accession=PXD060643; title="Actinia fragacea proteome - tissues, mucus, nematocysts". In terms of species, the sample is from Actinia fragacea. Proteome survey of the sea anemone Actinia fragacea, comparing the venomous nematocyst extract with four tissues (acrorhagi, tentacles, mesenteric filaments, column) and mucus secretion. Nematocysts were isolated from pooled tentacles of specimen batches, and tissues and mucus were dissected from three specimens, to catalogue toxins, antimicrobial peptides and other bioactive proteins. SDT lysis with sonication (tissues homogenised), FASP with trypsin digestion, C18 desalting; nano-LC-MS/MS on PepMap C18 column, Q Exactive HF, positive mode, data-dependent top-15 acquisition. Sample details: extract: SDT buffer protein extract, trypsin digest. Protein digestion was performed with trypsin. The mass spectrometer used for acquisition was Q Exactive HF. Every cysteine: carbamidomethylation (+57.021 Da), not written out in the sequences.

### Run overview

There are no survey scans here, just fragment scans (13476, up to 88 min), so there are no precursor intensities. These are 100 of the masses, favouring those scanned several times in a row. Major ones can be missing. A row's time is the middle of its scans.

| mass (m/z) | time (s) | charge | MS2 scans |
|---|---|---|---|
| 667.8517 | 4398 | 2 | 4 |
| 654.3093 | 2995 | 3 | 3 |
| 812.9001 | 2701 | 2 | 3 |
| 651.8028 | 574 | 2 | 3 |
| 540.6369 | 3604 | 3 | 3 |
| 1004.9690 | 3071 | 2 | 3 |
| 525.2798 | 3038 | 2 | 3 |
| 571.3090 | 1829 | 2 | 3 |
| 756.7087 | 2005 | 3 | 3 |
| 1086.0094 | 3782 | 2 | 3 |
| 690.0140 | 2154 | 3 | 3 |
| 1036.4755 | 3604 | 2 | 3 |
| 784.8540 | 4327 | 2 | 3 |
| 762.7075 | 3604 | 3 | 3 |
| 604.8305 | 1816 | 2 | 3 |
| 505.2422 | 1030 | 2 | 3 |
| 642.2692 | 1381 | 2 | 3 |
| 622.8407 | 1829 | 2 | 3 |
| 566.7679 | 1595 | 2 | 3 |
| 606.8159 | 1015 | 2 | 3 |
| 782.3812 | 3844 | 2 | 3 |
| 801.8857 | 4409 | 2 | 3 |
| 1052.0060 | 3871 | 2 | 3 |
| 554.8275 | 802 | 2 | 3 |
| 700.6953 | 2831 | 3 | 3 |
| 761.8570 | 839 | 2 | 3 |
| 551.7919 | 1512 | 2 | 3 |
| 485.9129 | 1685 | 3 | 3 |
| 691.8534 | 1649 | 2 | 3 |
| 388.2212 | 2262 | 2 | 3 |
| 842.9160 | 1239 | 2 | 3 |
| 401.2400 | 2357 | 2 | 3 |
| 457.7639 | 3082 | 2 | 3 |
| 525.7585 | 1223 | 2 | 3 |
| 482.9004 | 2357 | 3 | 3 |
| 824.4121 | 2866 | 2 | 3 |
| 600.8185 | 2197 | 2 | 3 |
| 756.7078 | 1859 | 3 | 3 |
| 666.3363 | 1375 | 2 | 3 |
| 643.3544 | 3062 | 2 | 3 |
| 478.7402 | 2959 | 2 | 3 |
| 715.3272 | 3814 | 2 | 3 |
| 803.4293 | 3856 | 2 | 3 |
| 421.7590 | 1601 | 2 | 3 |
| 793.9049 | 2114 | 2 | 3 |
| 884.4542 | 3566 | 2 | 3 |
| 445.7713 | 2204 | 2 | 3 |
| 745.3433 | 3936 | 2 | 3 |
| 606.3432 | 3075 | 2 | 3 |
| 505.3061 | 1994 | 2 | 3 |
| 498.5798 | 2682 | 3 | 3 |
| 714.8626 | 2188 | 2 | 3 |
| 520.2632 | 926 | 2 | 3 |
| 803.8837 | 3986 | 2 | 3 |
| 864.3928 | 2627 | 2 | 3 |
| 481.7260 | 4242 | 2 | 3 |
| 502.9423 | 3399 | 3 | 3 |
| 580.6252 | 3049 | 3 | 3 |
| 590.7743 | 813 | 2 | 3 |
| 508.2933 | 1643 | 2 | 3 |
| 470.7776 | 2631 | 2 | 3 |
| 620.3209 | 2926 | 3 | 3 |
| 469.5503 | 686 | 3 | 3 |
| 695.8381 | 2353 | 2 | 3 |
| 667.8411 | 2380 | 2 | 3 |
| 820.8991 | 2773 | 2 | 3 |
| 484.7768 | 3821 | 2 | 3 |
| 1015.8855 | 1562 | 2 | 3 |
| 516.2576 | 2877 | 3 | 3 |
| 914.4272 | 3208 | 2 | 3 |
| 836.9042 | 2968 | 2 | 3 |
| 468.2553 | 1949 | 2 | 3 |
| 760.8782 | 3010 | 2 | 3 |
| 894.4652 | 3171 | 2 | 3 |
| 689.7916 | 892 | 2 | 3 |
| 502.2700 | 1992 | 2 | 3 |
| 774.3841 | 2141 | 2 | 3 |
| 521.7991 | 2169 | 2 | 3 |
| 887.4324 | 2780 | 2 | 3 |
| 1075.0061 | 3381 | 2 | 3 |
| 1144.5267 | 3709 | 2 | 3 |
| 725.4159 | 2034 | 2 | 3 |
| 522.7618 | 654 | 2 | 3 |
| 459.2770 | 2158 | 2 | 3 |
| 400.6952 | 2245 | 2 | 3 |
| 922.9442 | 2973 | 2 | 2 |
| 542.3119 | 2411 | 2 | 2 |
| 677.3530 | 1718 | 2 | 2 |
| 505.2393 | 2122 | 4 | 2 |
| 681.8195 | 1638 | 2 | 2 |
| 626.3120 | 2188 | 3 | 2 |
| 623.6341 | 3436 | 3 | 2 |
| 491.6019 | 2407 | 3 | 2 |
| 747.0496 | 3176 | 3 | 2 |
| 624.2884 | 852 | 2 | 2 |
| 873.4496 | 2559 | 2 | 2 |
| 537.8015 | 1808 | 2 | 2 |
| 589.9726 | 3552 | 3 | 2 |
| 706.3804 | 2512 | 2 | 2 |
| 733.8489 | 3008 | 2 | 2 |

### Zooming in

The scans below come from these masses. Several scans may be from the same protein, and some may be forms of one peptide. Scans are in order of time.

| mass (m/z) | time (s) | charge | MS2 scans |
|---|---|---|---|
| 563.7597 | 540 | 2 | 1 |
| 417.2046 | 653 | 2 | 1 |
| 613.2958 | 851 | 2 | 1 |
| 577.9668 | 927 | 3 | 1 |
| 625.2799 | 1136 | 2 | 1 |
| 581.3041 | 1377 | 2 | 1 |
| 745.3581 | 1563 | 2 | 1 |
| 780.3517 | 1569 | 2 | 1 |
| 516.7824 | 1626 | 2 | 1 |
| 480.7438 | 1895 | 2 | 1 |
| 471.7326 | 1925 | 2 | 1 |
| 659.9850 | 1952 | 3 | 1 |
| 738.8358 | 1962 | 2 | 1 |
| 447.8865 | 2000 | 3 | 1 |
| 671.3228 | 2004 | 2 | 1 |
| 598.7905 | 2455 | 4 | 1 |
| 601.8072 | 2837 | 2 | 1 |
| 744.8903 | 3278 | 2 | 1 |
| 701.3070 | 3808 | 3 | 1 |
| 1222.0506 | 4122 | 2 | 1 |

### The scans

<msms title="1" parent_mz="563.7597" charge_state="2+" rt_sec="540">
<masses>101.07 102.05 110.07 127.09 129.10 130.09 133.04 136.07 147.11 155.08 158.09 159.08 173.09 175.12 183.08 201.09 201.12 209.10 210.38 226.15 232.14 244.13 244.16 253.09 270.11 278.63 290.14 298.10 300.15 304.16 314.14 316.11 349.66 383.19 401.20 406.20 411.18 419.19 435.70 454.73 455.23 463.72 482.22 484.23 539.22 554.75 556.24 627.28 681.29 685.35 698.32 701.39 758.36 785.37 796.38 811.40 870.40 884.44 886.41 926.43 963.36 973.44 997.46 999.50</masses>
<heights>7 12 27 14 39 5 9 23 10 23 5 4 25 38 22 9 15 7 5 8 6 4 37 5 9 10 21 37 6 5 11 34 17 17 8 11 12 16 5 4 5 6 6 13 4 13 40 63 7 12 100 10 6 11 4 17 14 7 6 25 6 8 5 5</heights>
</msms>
Identified fragments: y1+ +R 175.12, y2+ +D 290.14, y3+ +E 419.19, y4+ +H 556.24, y5+ +A 627.28, y5++ 314.14, y6+ +A 698.32, y6++ 349.66, y7+ +I 811.40, y7++ 406.20, y8+ +D 926.43, y8++ 463.72, y9+ +A 997.46, b2+ +EA 201.09, b3+ +D 316.11, y1-NH3+ 158.09, y4-NH3+ 539.22, y6-NH3+ 681.29, b2-H2O+ 183.08, b3-H2O+ 298.10, b4-H2O+ 411.18, b5-H2O+ 482.22, a1+ 102.05, a2+ 173.09, p-H2O++ 554.75, int. AH 209.10, int. ADI 300.15, immonium H 110.07
Assignment: EADIAAHEDR
Posterior probability: 0.99
From: Spectrin alpha chain, non-erythrocytic 1-like (LOC116308157, A0A6P8J9G7, Actinia tenebrosa)

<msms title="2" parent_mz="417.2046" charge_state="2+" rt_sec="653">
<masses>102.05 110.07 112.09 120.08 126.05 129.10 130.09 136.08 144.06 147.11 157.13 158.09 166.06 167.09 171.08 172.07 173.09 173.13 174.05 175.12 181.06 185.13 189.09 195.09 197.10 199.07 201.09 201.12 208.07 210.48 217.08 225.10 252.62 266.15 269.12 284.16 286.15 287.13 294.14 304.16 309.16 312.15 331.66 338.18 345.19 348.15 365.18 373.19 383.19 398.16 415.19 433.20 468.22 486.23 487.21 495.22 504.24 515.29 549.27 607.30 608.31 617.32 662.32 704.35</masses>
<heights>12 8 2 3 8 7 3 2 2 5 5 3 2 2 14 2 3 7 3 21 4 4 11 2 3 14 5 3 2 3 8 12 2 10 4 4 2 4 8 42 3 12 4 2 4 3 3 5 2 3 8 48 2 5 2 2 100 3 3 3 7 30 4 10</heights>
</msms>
Identified fragments: y1+ +R 175.12, y2+ +E 304.16, y3+ +E 433.20, y4+ +A 504.24, y4++ 252.62, y5+ +L 617.32, y5++ 309.16, y6+ +S 704.35, b2+ +ES 217.08, y1-NH3+ 158.09, y2-H2O+ 286.15, y2-NH3+ 287.13, y3-H2O+ 415.19, y4-H2O+ 486.23, y4-NH3+ 487.21, b2-H2O+ 199.07, b3-H2O+ 312.15, b4-H2O+ 383.19, a1+ 102.05, a2+ 189.09, int. LA-CO 157.13, int. AE-CO 173.09, int. SL-CO 173.13, int. LA 185.13, int. AE 201.09, int. SL 201.12, immonium R-NH3 112.09
Assignment: ESLAEER
Posterior probability: 0.99
From: Spectrin alpha chain, non-erythrocytic 1-like (LOC116308157, A0A6P8J9G7, Actinia tenebrosa)

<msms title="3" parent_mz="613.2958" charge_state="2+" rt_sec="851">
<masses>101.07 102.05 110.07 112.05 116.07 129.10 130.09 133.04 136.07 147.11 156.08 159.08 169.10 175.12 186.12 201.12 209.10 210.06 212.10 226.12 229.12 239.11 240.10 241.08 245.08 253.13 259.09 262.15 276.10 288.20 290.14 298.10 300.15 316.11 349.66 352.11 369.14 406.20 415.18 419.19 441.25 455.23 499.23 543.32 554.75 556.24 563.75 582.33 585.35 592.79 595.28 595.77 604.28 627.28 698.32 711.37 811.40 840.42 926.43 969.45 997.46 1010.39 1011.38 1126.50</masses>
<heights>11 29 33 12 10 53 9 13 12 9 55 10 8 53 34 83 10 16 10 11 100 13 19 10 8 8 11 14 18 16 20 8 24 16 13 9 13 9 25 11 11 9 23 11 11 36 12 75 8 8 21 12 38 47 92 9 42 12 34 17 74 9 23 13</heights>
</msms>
Against scan 1, the neutral mass is about 99.07 Da heavier. The peaks in common include scan 1's y4+, y5+, y6+, y6++, y7+, y7++, y8+ and y9+. Shifted by that mass: scan 1's b2+ to 300.15 (b3+ here), b3+ to 415.18 (b4+ here).
Identified fragments: y1+ +R 175.12, y2+ +D 290.14, y3+ +E 419.19, y4+ +H 556.24, y5+ +A 627.28, y6+ +A 698.32, y6++ 349.66, y7+ +I 811.40, y7++ 406.20, y8+ +D 926.43, y9+ +A 997.46, y9++ 499.23, y10+ +E 1126.50, y10++ 563.75, b2+ +VE 229.12, b3+ +A 300.15, b4+ +D 415.18, y10-H2O++ 554.75, a2+ 201.12, p-H2O++ 604.28, int. AH 209.10, int. ED 245.08, int. EAD-H2O 298.10, int. EAD 316.11, immonium E 102.05, immonium H 110.07
Assignment: VEADIAAHEDR
Posterior probability: 0.99
From: Spectrin alpha chain, non-erythrocytic 1-like (LOC116308157, A0A6P8J9G7, Actinia tenebrosa)

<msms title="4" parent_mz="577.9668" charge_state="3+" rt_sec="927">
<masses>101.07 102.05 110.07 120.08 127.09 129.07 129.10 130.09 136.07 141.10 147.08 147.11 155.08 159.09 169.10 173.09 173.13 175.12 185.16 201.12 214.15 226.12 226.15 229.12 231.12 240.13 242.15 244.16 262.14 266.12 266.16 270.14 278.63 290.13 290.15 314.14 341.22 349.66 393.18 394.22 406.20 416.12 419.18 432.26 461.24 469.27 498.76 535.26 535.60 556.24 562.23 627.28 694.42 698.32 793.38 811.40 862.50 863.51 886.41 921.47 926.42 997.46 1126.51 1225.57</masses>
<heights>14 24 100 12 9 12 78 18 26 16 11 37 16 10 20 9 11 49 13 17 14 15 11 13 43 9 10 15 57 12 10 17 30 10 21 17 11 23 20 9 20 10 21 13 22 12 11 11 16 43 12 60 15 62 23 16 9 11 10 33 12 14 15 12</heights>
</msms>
Against scan 3, this peptide measures about 506.30 Da heavier. Recurring here: scan 3's y5+, y6+, y6++, y7+, y7++, y8+, y9+ and y10+. Moved by the same mass: scan 3's b4+ to 921.47 (b8+ here).
Identified fragments: y1+ +R 175.12, y2+ +D 290.15, y3+ +E 419.18, y4+ +H 556.24, y4++ 278.63, y5+ +A 627.28, y5++ 314.14, y6+ +A 698.32, y6++ 349.66, y7+ +I 811.40, y7++ 406.20, y8+ +D 926.42, y9+ +A 997.46, y10+ +E 1126.51, y11+ +V 1225.57, y14+++ +HQL 535.26, b2+ +KH 266.16, b3+ +Q 394.22, b8+ 921.47, b8++ 461.24, y14-H2O++ 793.38, int. VE-CO 201.12, int. QL-CO 214.15, int. VE 229.12, int. QL 242.15, int. HQ 266.12, int. QLV 341.22, immonium Q 101.07, immonium E 102.05, immonium H 110.07, y14+++ 13C 535.60
Assignment: KHQLVEADIAAHEDR
Posterior probability: 0.99
From: Spectrin alpha chain, non-erythrocytic 1-like (LOC116308157, A0A6P8J9G7, Actinia tenebrosa)

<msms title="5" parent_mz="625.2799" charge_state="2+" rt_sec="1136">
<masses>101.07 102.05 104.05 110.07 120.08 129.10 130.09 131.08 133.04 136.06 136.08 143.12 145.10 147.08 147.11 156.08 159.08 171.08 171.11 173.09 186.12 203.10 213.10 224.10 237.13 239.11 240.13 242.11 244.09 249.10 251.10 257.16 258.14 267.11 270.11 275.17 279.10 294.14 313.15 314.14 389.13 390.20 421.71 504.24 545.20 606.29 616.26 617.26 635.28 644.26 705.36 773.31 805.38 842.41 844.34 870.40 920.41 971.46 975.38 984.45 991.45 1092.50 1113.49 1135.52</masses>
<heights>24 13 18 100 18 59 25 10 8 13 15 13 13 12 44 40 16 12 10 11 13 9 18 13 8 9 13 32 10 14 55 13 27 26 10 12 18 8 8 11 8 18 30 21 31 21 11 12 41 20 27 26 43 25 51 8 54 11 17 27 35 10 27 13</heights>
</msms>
Identified fragments: y1+ +K 147.11, y2+ +Q 275.17, y5+ +EAM 606.29, y6+ +V 705.36, y7+ +H 842.41, y7++ 421.71, y8+ +E 971.46, b2+ +DY 279.10, b4+ +EH 545.20, b5+ +V 644.26, b6+ +E 773.31, b7+ +A 844.34, b8+ +M 975.38, y1-H2O+ 129.10, y1-NH3+ 130.09, y2-H2O+ 257.16, y2-NH3+ 258.14, a2+ 251.10, p-H2O++ 616.26, int. HV 237.13, int. EH-CO 239.11, int. EH-H2O 249.10, int. EH 267.11, immonium Q 101.07, immonium E 102.05, immonium M 104.05, immonium H 110.07, immonium Y 136.08
Assignment: DYEHVEAMQK
Posterior probability: 0.99
From: Spectrin alpha chain, non-erythrocytic 1-like (LOC116308157, A0A6P8J9G7, Actinia tenebrosa)

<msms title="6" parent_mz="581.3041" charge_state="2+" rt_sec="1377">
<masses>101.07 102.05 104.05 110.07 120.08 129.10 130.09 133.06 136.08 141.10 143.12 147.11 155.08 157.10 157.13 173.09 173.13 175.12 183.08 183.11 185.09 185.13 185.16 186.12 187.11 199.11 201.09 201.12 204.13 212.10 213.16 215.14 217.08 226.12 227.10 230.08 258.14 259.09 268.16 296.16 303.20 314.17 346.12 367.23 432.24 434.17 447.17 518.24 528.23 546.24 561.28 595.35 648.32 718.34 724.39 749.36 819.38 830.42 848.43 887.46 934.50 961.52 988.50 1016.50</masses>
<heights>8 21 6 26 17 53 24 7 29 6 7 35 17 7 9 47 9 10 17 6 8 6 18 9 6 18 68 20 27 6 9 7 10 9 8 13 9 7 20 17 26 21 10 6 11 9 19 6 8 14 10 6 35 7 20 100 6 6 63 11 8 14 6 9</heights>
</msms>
Identified fragments: y1+ +K 147.11, y2+ +G 204.13, y3+ +V 303.20, y4+ +E 432.24, y5+ +E 561.28, y6+ +S 648.32, y7+ +T 749.36, y8+ +V 848.43, y9+ +I 961.52, b2+ +EA 201.09, b3+ +I 314.17, y1-H2O+ 129.10, y1-NH3+ 130.09, y2-H2O+ 186.12, y2-NH3+ 187.11, y8-H2O+ 830.42, b2-H2O+ 183.08, b3-H2O+ 296.16, a1+ 102.05, a2+ 173.09, int. VG 157.10, int. AI-CO 157.13, int. VT-CO 173.13, int. VT-H2O 183.11, int. AI 185.13, int. IV-CO 185.16, int. VT 201.12, int. IV 213.16, int. SE 217.08, int. EE 259.09, int. SEE 346.12, int. TSEE 447.17
Assignment: EAIVTSEEVGK
Posterior probability: 0.99
From: Spectrin alpha chain, non-erythrocytic 1-like (LOC116308157, A0A6P8J9G7, Actinia tenebrosa)

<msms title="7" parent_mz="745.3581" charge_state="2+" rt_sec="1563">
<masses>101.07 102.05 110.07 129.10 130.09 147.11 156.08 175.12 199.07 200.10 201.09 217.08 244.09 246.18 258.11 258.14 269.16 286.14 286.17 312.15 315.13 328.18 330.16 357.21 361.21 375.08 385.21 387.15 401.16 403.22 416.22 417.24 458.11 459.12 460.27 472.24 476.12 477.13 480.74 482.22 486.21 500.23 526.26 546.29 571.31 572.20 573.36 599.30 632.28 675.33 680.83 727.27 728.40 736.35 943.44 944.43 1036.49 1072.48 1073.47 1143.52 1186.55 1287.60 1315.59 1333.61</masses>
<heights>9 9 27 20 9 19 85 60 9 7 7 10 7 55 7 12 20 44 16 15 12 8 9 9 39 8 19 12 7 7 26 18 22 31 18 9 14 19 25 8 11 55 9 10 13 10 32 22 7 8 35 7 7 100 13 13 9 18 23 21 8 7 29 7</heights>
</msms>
Identified fragments: y1+ +R 175.12, y3+ +LE 417.24, y4+ +E 546.29, y5+ +E 675.33, y6++ +R 416.22, y7++ +E 480.74, y11++ 680.83, b2+ +ES 217.08, b3+ +L 330.16, b8+ 944.43, b9+ +E 1073.47, b10+ +L 1186.55, b11+ +E 1315.59, y7-NH3+ 943.44, y8-NH3+ 1072.48, y9-NH3+ 1143.52, b2-H2O+ 199.07, b3-H2O+ 312.15, a1+ 102.05, a11+ 1287.60, p-H2O++ 736.35
Assignment: ESLAEEREELER
Posterior probability: 0.99
From: Spectrin alpha chain, non-erythrocytic 1-like (LOC116308157, A0A6P8J9G7, Actinia tenebrosa)

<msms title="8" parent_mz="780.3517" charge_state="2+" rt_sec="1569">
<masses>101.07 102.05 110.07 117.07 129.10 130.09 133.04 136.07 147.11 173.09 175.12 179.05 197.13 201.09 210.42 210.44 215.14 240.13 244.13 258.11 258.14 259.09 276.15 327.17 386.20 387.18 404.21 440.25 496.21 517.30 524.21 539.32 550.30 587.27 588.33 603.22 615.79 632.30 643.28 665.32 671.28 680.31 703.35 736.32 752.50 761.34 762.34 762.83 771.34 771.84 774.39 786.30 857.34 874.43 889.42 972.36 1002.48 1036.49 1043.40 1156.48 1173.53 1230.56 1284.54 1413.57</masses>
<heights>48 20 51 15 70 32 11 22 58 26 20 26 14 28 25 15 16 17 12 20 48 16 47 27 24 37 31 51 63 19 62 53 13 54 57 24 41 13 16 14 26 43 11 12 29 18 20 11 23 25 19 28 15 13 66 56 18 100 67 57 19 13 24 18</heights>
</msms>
Identified fragments: y1+ +K 147.11, y2+ +E 276.15, y3+ +Q 404.21, y4+ +L 517.30, y5+ +A 588.33, y6+ +D 703.35, y7+ +A 774.39, y8+ +D 889.42, y9+ +F 1036.49, y10++ +H 587.27, y11+ +G 1230.56, y11++ 615.79, y12++ +E 680.31, b2+ +AE 201.09, b5+ +EGH 524.21, b6+ +F 671.28, b7+ +D 786.30, b8+ +A 857.34, b9+ +D 972.36, b10+ +A 1043.40, b11+ +L 1156.48, b12+ +Q 1284.54, b13+ +E 1413.57, y1-H2O+ 129.10, y1-NH3+ 130.09, y2-H2O+ 258.14, y3-H2O+ 386.20, y3-NH3+ 387.18, y13-NH3++ 736.32, a2+ 173.09, a5+ 496.21, a6+ 643.28, p-H2O++ 771.34, p-NH3++ 771.84, int. QE 258.11, int. EE 259.09, immonium Q 101.07, immonium E 102.05, immonium H 110.07
Assignment: AEEGHFDADALQEK
Posterior probability: 0.99
From: Spectrin alpha chain, non-erythrocytic 1-like (LOC116308157, A0A6P8J9G7, Actinia tenebrosa)

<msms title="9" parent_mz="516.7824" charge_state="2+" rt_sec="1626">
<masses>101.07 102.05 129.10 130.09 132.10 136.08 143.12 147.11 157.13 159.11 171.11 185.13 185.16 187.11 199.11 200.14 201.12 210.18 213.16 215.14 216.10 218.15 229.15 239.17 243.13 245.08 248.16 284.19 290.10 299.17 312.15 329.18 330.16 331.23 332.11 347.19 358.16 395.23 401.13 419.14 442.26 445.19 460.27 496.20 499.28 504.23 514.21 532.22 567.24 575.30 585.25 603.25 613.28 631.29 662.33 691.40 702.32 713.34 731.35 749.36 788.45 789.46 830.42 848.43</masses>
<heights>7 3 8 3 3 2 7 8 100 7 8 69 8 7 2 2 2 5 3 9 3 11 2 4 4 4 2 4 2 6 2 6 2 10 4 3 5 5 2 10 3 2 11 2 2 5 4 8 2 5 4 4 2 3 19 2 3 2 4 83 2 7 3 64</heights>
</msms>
Identified fragments: y1+ +K 147.11, y2+ +A 218.15, y3+ +L 331.23, y4+ +E 460.27, y5+ +D 575.30, y6+ +S 662.33, y7+ +S 749.36, y8+ +V 848.43, b2+ +AL 185.13, b3+ +V 284.19, b7+ 702.32, y1-H2O+ 129.10, y1-NH3+ 130.09, y2-H2O+ 200.14, y2-NH3+ 201.12, y4-H2O+ 442.26, y7-H2O+ 731.35, y8-H2O+ 830.42, a2+ 157.13, int. VS-CO 159.11, int. LV-CO 185.16, int. VS 187.11, int. LV 213.16, int. EL-CO 215.14, int. EL 243.13, int. DE 245.08, int. SSD 290.10, int. SDE 332.11, int. DEL 358.16, int. SSDE 419.14, int. SDEL 445.19, immonium E 102.05
Assignment: ALVSSDELAK
Posterior probability: 0.99
From: Spectrin alpha chain, non-erythrocytic 1-like (LOC116308157, A0A6P8J9G7, Actinia tenebrosa)

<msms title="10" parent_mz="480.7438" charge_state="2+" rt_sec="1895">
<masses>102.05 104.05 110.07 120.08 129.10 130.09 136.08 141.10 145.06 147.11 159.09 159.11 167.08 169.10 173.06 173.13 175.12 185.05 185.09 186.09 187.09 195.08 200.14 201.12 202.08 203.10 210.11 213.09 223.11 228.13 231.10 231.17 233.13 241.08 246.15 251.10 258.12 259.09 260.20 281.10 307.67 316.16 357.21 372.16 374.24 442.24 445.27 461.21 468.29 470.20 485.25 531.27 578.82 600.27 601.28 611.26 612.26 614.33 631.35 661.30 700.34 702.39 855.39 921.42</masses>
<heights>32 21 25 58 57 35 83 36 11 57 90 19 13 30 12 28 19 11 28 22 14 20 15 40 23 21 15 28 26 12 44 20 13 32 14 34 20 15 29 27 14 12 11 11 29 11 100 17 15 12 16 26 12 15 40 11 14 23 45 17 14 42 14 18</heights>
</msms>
Identified fragments: y1+ +K 147.11, y2+ +L 260.20, y3+ +N 374.24, y4+ +A 445.27, y5+ +W 631.35, y6+ +A 702.39, b2+ +EE 259.09, y1-H2O+ 129.10, y1-NH3+ 130.09, y3-NH3+ 357.21, y5-NH3++ 307.67, b2-H2O+ 241.08, a1+ 102.05, a2+ 231.10, int. WAN 372.16, int. WANL 485.25, immonium W 159.09
Assignment: EEAWANLK
Posterior probability: 0.99
From: Spectrin alpha chain, non-erythrocytic 1-like (LOC116308157, A0A6P8J9G7, Actinia tenebrosa)

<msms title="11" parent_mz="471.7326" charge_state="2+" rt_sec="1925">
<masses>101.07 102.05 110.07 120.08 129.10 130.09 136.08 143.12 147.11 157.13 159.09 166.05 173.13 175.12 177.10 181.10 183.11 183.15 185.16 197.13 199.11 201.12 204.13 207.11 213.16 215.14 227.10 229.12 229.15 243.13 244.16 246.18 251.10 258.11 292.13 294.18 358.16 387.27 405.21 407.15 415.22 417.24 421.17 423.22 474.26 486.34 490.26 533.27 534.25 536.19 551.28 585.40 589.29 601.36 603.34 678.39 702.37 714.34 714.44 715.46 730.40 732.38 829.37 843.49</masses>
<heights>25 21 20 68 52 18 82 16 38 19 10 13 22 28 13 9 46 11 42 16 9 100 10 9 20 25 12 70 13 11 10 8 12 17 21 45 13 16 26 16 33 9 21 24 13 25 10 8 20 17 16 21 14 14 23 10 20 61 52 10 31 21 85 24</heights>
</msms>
Identified fragments: y1+ +K 147.11, y2+ +F 294.18, y3+ +E 423.22, y4+ +Q 551.28, y5+ +Y 714.34, y6+ +D 829.37, b2+ +LD 229.12, y1-H2O+ 129.10, y1-NH3+ 130.09, y3-H2O+ 405.21, y4-H2O+ 533.27, y4-NH3+ 534.25, a2+ 201.12, int. QE 258.11, int. YQ 292.13, int. DYQ 407.15, int. YQE 421.17, int. DYQE 536.19, immonium Q 101.07, immonium E 102.05, immonium F 120.08, immonium Y 136.08
Assignment: LDYQEFK
Posterior probability: 0.99
From: Spectrin alpha chain, non-erythrocytic 1-like (LOC116308157, A0A6P8J9G7, Actinia tenebrosa)

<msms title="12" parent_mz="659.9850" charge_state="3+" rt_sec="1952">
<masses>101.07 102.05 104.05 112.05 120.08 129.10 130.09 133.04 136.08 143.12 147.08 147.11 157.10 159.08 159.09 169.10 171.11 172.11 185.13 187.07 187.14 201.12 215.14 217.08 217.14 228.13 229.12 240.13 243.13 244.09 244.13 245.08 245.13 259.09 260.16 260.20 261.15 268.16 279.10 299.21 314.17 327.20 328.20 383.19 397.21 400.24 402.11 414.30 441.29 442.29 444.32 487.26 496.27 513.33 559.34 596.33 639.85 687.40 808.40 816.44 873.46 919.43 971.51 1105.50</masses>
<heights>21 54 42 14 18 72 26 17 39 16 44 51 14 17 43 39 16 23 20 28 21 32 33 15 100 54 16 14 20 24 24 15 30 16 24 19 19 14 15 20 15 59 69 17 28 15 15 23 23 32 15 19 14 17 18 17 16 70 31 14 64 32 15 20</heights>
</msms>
Identified fragments: y1+ +K 147.11, y2+ +I 260.20, y3++ +L 187.14, y4+ +A 444.32, y5+ +D 559.34, y7+ +GA 687.40, y8+ +E 816.44, y9+ +G 873.46, b2+ +MI 245.13, y1-H2O+ 129.10, y1-NH3+ 130.09, a2+ 217.14, int. GEG 244.09, immonium E 102.05, immonium M 104.05
Assignment: MIEKEEDTEGEGADALIK
Posterior probability: 0.99
From: Spectrin alpha chain, non-erythrocytic 1-like (LOC116308157, A0A6P8J9G7, Actinia tenebrosa)

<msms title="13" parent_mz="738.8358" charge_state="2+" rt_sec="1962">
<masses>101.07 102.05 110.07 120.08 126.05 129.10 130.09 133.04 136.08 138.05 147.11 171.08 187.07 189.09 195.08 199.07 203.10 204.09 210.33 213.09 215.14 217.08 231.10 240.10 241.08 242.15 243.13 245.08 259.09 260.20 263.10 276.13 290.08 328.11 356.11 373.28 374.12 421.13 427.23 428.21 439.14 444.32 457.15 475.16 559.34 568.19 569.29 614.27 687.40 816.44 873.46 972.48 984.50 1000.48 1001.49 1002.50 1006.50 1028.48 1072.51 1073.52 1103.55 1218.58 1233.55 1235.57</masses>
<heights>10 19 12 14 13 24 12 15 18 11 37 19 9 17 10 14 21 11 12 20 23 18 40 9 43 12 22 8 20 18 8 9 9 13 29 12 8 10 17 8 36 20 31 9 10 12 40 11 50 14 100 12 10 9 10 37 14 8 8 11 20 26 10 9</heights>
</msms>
Compared with scan 12, this peptide measures about 501.28 Da lighter. The peaks in common include scan 12's y1+, y2+, y4+, y5+, y7+, y8+ and y9+.
Identified fragments: y1+ +K 147.11, y2+ +I 260.20, y3+ +L 373.28, y4+ +A 444.32, y5+ +D 559.34, y7+ +GA 687.40, y8+ +E 816.44, y9+ +G 873.46, y10+ +E 1002.50, y11+ +T 1103.55, y12+ +D 1218.58, b2+ +EE 259.09, b3+ +D 374.12, b4+ +T 475.16, y1-H2O+ 129.10, y1-NH3+ 130.09, y10-H2O+ 984.50, b2-H2O+ 241.08, b3-H2O+ 356.11, b4-H2O+ 457.15, a1+ 102.05, a2+ 231.10, int. EG 187.07, int. DT-CO 189.09, int. DT-H2O 199.07, int. DT 217.08, int. ED 245.08
Assignment: EEDTEGEGADALIK
Posterior probability: 0.99
From: Spectrin alpha chain, non-erythrocytic 1-like (LOC116308157, A0A6P8J9G7, Actinia tenebrosa)

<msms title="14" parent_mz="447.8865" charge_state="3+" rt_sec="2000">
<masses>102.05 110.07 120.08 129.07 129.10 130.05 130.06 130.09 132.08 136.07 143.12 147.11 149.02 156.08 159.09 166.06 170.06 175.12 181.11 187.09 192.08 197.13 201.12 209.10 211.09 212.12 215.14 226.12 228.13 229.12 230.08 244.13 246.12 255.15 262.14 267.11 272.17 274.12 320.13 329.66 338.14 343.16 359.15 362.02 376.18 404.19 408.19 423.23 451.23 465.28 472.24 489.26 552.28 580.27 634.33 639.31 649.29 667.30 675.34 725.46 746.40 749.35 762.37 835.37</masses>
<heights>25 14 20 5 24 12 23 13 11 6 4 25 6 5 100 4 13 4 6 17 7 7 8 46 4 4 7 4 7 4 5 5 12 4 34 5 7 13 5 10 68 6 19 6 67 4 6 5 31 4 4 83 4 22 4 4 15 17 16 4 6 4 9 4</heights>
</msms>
Identified fragments: y1+ +K 147.11, y2+ +D 262.14, y3+ +N 376.18, y4+ +I 489.26, y5+ +W 675.34, y6+ +S 762.37, b2+ +AH 209.10, b3+ +E 338.14, b4+ +L 451.23, b4++ 226.12, b5+ +E 580.27, b6+ +S 667.30, y1-H2O+ 129.10, y1-NH3+ 130.09, y2-H2O+ 244.13, y3-NH3+ 359.15, y4-NH3+ 472.24, y5-NH3++ 329.66, b3-H2O+ 320.13, b6-H2O+ 649.29, b7-H2O+ 835.37, a2+ 181.11, a4+ 423.23, a5+ 552.28, a6+ 639.31, int. IN 228.13, int. ND 230.08, int. SW-CO 246.12, int. HE 267.11, int. SW 274.12, int. IND 343.16, immonium E 102.05, immonium H 110.07, immonium W 159.09
Assignment: AHELESWINDK
Posterior probability: 0.99
From: Spectrin alpha chain, non-erythrocytic 1-like (LOC116308157, A0A6P8J9G7, Actinia tenebrosa)

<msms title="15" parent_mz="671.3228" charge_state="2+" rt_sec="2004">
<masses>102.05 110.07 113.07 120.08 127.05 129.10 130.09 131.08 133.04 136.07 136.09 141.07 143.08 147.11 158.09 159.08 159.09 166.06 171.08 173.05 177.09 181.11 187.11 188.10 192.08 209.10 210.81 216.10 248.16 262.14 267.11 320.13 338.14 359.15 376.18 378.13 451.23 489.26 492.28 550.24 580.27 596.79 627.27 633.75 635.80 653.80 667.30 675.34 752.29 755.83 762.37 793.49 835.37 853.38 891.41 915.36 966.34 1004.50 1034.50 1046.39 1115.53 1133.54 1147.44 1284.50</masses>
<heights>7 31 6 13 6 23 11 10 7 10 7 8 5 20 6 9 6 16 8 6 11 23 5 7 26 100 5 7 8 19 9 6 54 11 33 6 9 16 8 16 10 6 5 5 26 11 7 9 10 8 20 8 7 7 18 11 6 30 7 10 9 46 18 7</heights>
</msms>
Same neutral mass as scan 14, at another charge and at about the same time. Shared peaks include scan 14's b5+, b6+, y1+, y2+, y3+, y4+, y5+ and y6+.
Identified fragments: y1+ +K 147.11, y2+ +D 262.14, y3+ +N 376.18, y4+ +I 489.26, y5+ +W 675.34, y6+ +S 762.37, y7+ +E 891.41, y8+ +L 1004.50, y9+ +E 1133.54, y10++ +H 635.80, b2+ +AH 209.10, b3+ +E 338.14, b4+ +L 451.23, b5+ +E 580.27, b6+ +S 667.30, b7+ +W 853.38, y1-H2O+ 129.10, y1-NH3+ 130.09, y3-NH3+ 359.15, y9-H2O+ 1115.53, b3-H2O+ 320.13, b7-H2O+ 835.37, a2+ 181.11, int. HE 267.11, immonium E 102.05, immonium H 110.07, immonium W 159.09
Assignment: AHELESWINDK
Posterior probability: 0.99
From: Spectrin alpha chain, non-erythrocytic 1-like (LOC116308157, A0A6P8J9G7, Actinia tenebrosa)

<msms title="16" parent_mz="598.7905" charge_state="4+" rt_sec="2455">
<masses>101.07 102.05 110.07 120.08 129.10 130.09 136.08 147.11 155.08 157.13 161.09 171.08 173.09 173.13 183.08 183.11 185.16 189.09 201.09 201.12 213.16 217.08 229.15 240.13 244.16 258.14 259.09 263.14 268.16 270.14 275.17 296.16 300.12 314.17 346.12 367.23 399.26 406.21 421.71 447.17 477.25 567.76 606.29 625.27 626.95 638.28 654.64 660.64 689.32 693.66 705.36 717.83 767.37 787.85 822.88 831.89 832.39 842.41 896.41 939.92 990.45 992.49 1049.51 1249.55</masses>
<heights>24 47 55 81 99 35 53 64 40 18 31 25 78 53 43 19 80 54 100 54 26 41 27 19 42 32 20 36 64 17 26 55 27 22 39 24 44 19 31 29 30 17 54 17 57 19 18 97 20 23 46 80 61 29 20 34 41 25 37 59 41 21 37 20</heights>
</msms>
Relative to scan 5, this peptide measures about 1142.59 Da heavier. The peaks in common include scan 5's y1+, y2+, y5+, y6+, y7+ and y7++.
Identified fragments: y1+ +K 147.11, y2+ +Q 275.17, y3+ +M 406.21, y4+ +A 477.25, y5+ +E 606.29, y6+ +V 705.36, y7+ +H 842.41, y7++ 421.71, y9++ +YE 567.76, y10+ +D 1249.55, y10++ 625.27, y11++ +K 689.32, y12++ +G 717.83, y13++ +V 767.37, y14++ +E 831.89, y15++ +E 896.41, y16++ +S 939.92, y16+++ 626.95, y17++ +T 990.45, y17+++ 660.64, y18+++ +V 693.66, b2+ +EA 201.09, b3+ +I 314.17, y1-H2O+ 129.10, y1-NH3+ 130.09, y2-NH3+ 258.14, y14-H2O++ 822.88, b2-H2O+ 183.08, b3-H2O+ 296.16, a1+ 102.05, a2+ 173.09, int. TS-CO 161.09, int. TS-H2O 171.08, int. VT-CO 173.13, int. VT-H2O 183.11, int. IV-CO 185.16, int. TS 189.09, int. VT 201.12, int. IV 213.16, int. SE 217.08, int. EE 259.09, int. SEE 346.12, int. TSEE 447.17, immonium Q 101.07, immonium H 110.07, immonium Y 136.08, y14++ 13C 832.39
Assignment: EAIVTSEEVGKDYEHVEAMQK
Posterior probability: 0.99
From: Spectrin alpha chain, non-erythrocytic 1-like (LOC116308157, A0A6P8J9G7, Actinia tenebrosa)

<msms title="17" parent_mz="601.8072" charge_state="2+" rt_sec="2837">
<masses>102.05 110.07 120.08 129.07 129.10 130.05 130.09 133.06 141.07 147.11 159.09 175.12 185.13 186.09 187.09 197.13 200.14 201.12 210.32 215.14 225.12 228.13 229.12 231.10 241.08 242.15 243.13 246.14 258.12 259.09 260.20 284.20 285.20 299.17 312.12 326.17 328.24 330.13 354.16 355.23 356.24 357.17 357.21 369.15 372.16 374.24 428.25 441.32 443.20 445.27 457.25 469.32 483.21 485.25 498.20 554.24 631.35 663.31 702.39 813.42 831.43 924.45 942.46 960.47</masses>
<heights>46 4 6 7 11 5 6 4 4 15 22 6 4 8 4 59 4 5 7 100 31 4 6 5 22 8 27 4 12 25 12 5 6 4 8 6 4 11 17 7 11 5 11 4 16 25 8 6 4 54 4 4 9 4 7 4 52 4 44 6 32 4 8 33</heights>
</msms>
Relative to scan 10, this peptide measures about 242.13 Da heavier. The peaks in common include scan 10's y1+, y2+, y3+, y4+, y5+ and y6+.
Identified fragments: y1+ +K 147.11, y2+ +L 260.20, y3+ +N 374.24, y4+ +A 445.27, y5+ +W 631.35, y6+ +A 702.39, y7+ +E 831.43, y8+ +E 960.47, b2+ +EL 243.13, y1-H2O+ 129.10, y1-NH3+ 130.09, y3-NH3+ 357.21, y4-NH3+ 428.25, y7-H2O+ 813.42, y8-H2O+ 942.46, b2-H2O+ 225.12, b3-H2O+ 354.16, b4-H2O+ 483.21, b5-H2O+ 554.24, a1+ 102.05, a2+ 215.14, int. AN 186.09, int. NL-CO 200.14, int. NL 228.13, int. EE-CO 231.10, int. EE-H2O 241.08, int. AW 258.12, int. EE 259.09, int. ANL 299.17, int. EEA-H2O 312.12, int. EEA 330.13, int. WAN 372.16, int. AWAN 443.20, int. WANL 485.25, immonium W 159.09
Assignment: ELEEAWANLK
Posterior probability: 0.99
From: Spectrin alpha chain, non-erythrocytic 1-like (LOC116308157, A0A6P8J9G7, Actinia tenebrosa)

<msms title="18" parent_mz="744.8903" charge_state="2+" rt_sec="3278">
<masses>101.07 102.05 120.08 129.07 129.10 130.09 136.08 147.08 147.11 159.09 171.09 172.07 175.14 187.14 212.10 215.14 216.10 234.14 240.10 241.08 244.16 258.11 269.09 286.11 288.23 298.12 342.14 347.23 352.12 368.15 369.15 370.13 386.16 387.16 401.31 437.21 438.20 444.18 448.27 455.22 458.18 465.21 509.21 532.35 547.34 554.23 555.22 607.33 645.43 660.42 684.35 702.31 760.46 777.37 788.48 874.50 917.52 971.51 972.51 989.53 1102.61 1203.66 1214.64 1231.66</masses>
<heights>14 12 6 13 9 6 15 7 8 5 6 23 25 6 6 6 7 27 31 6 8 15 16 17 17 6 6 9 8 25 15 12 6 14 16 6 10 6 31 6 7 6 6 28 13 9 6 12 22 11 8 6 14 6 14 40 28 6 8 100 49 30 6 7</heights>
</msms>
Identified fragments: y1+ +K 147.11, y2+ +S 234.14, y3+ +I 347.23, y4+ +T 448.27, y5+ +V 547.34, y6+ +L 660.42, y7+ +Q 788.48, y8+ +E 917.52, y10+ +QW 1231.66, b2+ +EQ 258.11, b3+ +Q 386.16, y1-H2O+ 129.10, y1-NH3+ 130.09, y10-NH3+ 1214.64, y10-H2O++ 607.33, b2-H2O+ 240.10, b2-NH3+ 241.08, b3-H2O+ 368.15, b4-H2O+ 554.23, b4-NH3+ 555.22, a1+ 102.05, int. QWE 444.18, immonium Q 101.07, immonium W 159.09
Assignment: EQQWEQLVTISK
Posterior probability: 0.99
From: Spectrin alpha chain, non-erythrocytic 1-like (LOC116308157, A0A6P8J9G7, Actinia tenebrosa)

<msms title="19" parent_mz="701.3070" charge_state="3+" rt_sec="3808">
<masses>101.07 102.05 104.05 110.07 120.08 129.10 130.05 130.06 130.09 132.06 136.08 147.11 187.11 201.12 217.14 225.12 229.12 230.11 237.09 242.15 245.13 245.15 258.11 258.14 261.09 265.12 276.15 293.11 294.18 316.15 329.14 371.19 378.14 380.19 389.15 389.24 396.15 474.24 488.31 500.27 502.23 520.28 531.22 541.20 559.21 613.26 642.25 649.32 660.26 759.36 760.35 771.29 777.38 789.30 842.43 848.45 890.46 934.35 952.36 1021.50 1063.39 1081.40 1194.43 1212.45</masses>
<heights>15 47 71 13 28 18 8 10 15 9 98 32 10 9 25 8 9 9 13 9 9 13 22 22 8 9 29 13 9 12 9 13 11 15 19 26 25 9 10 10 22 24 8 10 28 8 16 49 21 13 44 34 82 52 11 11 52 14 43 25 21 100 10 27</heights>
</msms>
Identified fragments: y1+ +K 147.11, y2+ +E 276.15, y3+ +I 389.24, y4+ +M 520.28, y5+ +E 649.32, y6+ +Q 777.38, y7+ +I 890.46, y8+ +M 1021.50, b3+ +EEH 396.15, b4+ +Y 559.21, b5+ +T 660.26, b6+ +E 789.30, b7+ +Y 952.36, b8+ +E 1081.40, b8++ 541.20, b9+ +M 1212.45, y1-H2O+ 129.10, y1-NH3+ 130.09, y2-H2O+ 258.14, y6-H2O+ 759.36, y6-NH3+ 760.35, y6-H2O++ 380.19, b3-H2O+ 378.14, b5-H2O+ 642.25, b6-H2O+ 771.29, b7-H2O+ 934.35, b8-H2O+ 1063.39, b9-H2O+ 1194.43, a1+ 102.05, a4+ 531.22, int. MI-CO 217.14, int. QE-CO 230.11, int. IQ 242.15, int. MI 245.13, int. QE 258.11, int. EM 261.09, int. YT 265.12, int. EY 293.11, int. IQE 371.19, int. QEM 389.15, int. EMIQ 502.23, immonium Q 101.07, immonium M 104.05, immonium H 110.07, immonium Y 136.08
Assignment: EEHYTEYEMIQEMIEK
Posterior probability: 0.99
From: Spectrin alpha chain, non-erythrocytic 1-like (LOC116308157, A0A6P8J9G7, Actinia tenebrosa)

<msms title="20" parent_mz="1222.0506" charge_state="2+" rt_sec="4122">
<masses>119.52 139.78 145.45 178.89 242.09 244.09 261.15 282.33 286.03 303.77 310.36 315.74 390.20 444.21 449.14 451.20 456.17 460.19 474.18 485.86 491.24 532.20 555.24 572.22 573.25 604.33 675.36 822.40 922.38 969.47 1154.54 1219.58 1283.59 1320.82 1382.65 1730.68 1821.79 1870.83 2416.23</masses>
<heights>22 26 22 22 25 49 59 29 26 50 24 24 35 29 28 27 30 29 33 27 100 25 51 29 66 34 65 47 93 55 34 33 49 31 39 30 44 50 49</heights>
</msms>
Identified fragments: y3+ +GGK 261.15, y4+ +E 390.20, y5+ +T 491.24, y6+ +L 604.33, y7+ +A 675.36, y8+ +M(+15.99) 822.40, y9+ +F 969.47, y11+ +NA 1154.54, y12+ +E 1283.59, y13+ +V 1382.65, y18+ 1870.83, b4+ 474.18, b5+ +V 573.25, y12-CH4SO+ 1219.58, b4-H2O+ 456.17, b5-H2O+ 555.24, int. EN 244.09, int. TENV 444.21
Assignment: ETENVGSSQEVENAFM(+15.99)ALTEGGK
Posterior probability: 0.99
From: Spectrin alpha chain, non-erythrocytic 1-like (LOC116308157, A0A6P8J9G7, Actinia tenebrosa)

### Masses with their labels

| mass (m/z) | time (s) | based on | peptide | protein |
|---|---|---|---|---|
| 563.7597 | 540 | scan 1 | EADIAAHEDR | Spectrin alpha chain, non-erythrocytic 1-like (A0A6P8J9G7) |
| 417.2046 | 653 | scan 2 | ESLAEER | Spectrin alpha chain, non-erythrocytic 1-like (A0A6P8J9G7) |
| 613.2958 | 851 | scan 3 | VEADIAAHEDR | Spectrin alpha chain, non-erythrocytic 1-like (A0A6P8J9G7) |
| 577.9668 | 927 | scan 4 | KHQLVEADIAAHEDR | Spectrin alpha chain, non-erythrocytic 1-like (A0A6P8J9G7) |
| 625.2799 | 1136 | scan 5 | DYEHVEAMQK | Spectrin alpha chain, non-erythrocytic 1-like (A0A6P8J9G7) |
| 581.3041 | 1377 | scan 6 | EAIVTSEEVGK | Spectrin alpha chain, non-erythrocytic 1-like (A0A6P8J9G7) |
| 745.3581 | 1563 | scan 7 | ESLAEEREELER | Spectrin alpha chain, non-erythrocytic 1-like (A0A6P8J9G7) |
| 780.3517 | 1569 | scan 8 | AEEGHFDADALQEK | Spectrin alpha chain, non-erythrocytic 1-like (A0A6P8J9G7) |
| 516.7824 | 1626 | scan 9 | ALVSSDELAK | Spectrin alpha chain, non-erythrocytic 1-like (A0A6P8J9G7) |
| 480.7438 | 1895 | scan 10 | EEAWANLK | Spectrin alpha chain, non-erythrocytic 1-like (A0A6P8J9G7) |
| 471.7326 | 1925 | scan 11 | LDYQEFK | Spectrin alpha chain, non-erythrocytic 1-like (A0A6P8J9G7) |
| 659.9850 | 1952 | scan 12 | MIEKEEDTEGEGADALIK | Spectrin alpha chain, non-erythrocytic 1-like (A0A6P8J9G7) |
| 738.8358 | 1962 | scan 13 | EEDTEGEGADALIK | Spectrin alpha chain, non-erythrocytic 1-like (A0A6P8J9G7) |
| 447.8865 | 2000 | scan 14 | AHELESWINDK | Spectrin alpha chain, non-erythrocytic 1-like (A0A6P8J9G7) |
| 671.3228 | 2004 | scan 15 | AHELESWINDK | Spectrin alpha chain, non-erythrocytic 1-like (A0A6P8J9G7) |
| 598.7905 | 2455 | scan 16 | EAIVTSEEVGKDYEHVEAMQK | Spectrin alpha chain, non-erythrocytic 1-like (A0A6P8J9G7) |
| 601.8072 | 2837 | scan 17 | ELEEAWANLK | Spectrin alpha chain, non-erythrocytic 1-like (A0A6P8J9G7) |
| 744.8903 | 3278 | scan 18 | EQQWEQLVTISK | Spectrin alpha chain, non-erythrocytic 1-like (A0A6P8J9G7) |
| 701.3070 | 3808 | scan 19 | EEHYTEYEMIQEMIEK | Spectrin alpha chain, non-erythrocytic 1-like (A0A6P8J9G7) |
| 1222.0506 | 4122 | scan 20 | ETENVGSSQEVENAFM(+15.99)ALTEGGK | Spectrin alpha chain, non-erythrocytic 1-like (A0A6P8J9G7) |

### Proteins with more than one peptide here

- Scans 1, 2, 3, 4, 5, 6, 7, 8, 9, 10, 11, 12, 13, 14, 15, 16, 17, 18, 19 and 20: 19 peptides of Spectrin alpha chain, non-erythrocytic 1-like (LOC116308157, A0A6P8J9G7, Actinia tenebrosa). These scans cover residues 1083-1114, 1142-1157, 1263-1272, 1307-1316, 1368-1379, 1414-1431, 1583-1594, 1645-1659, 1671-1684, 2283-2289 and 2339-2361 of its 2414 residues.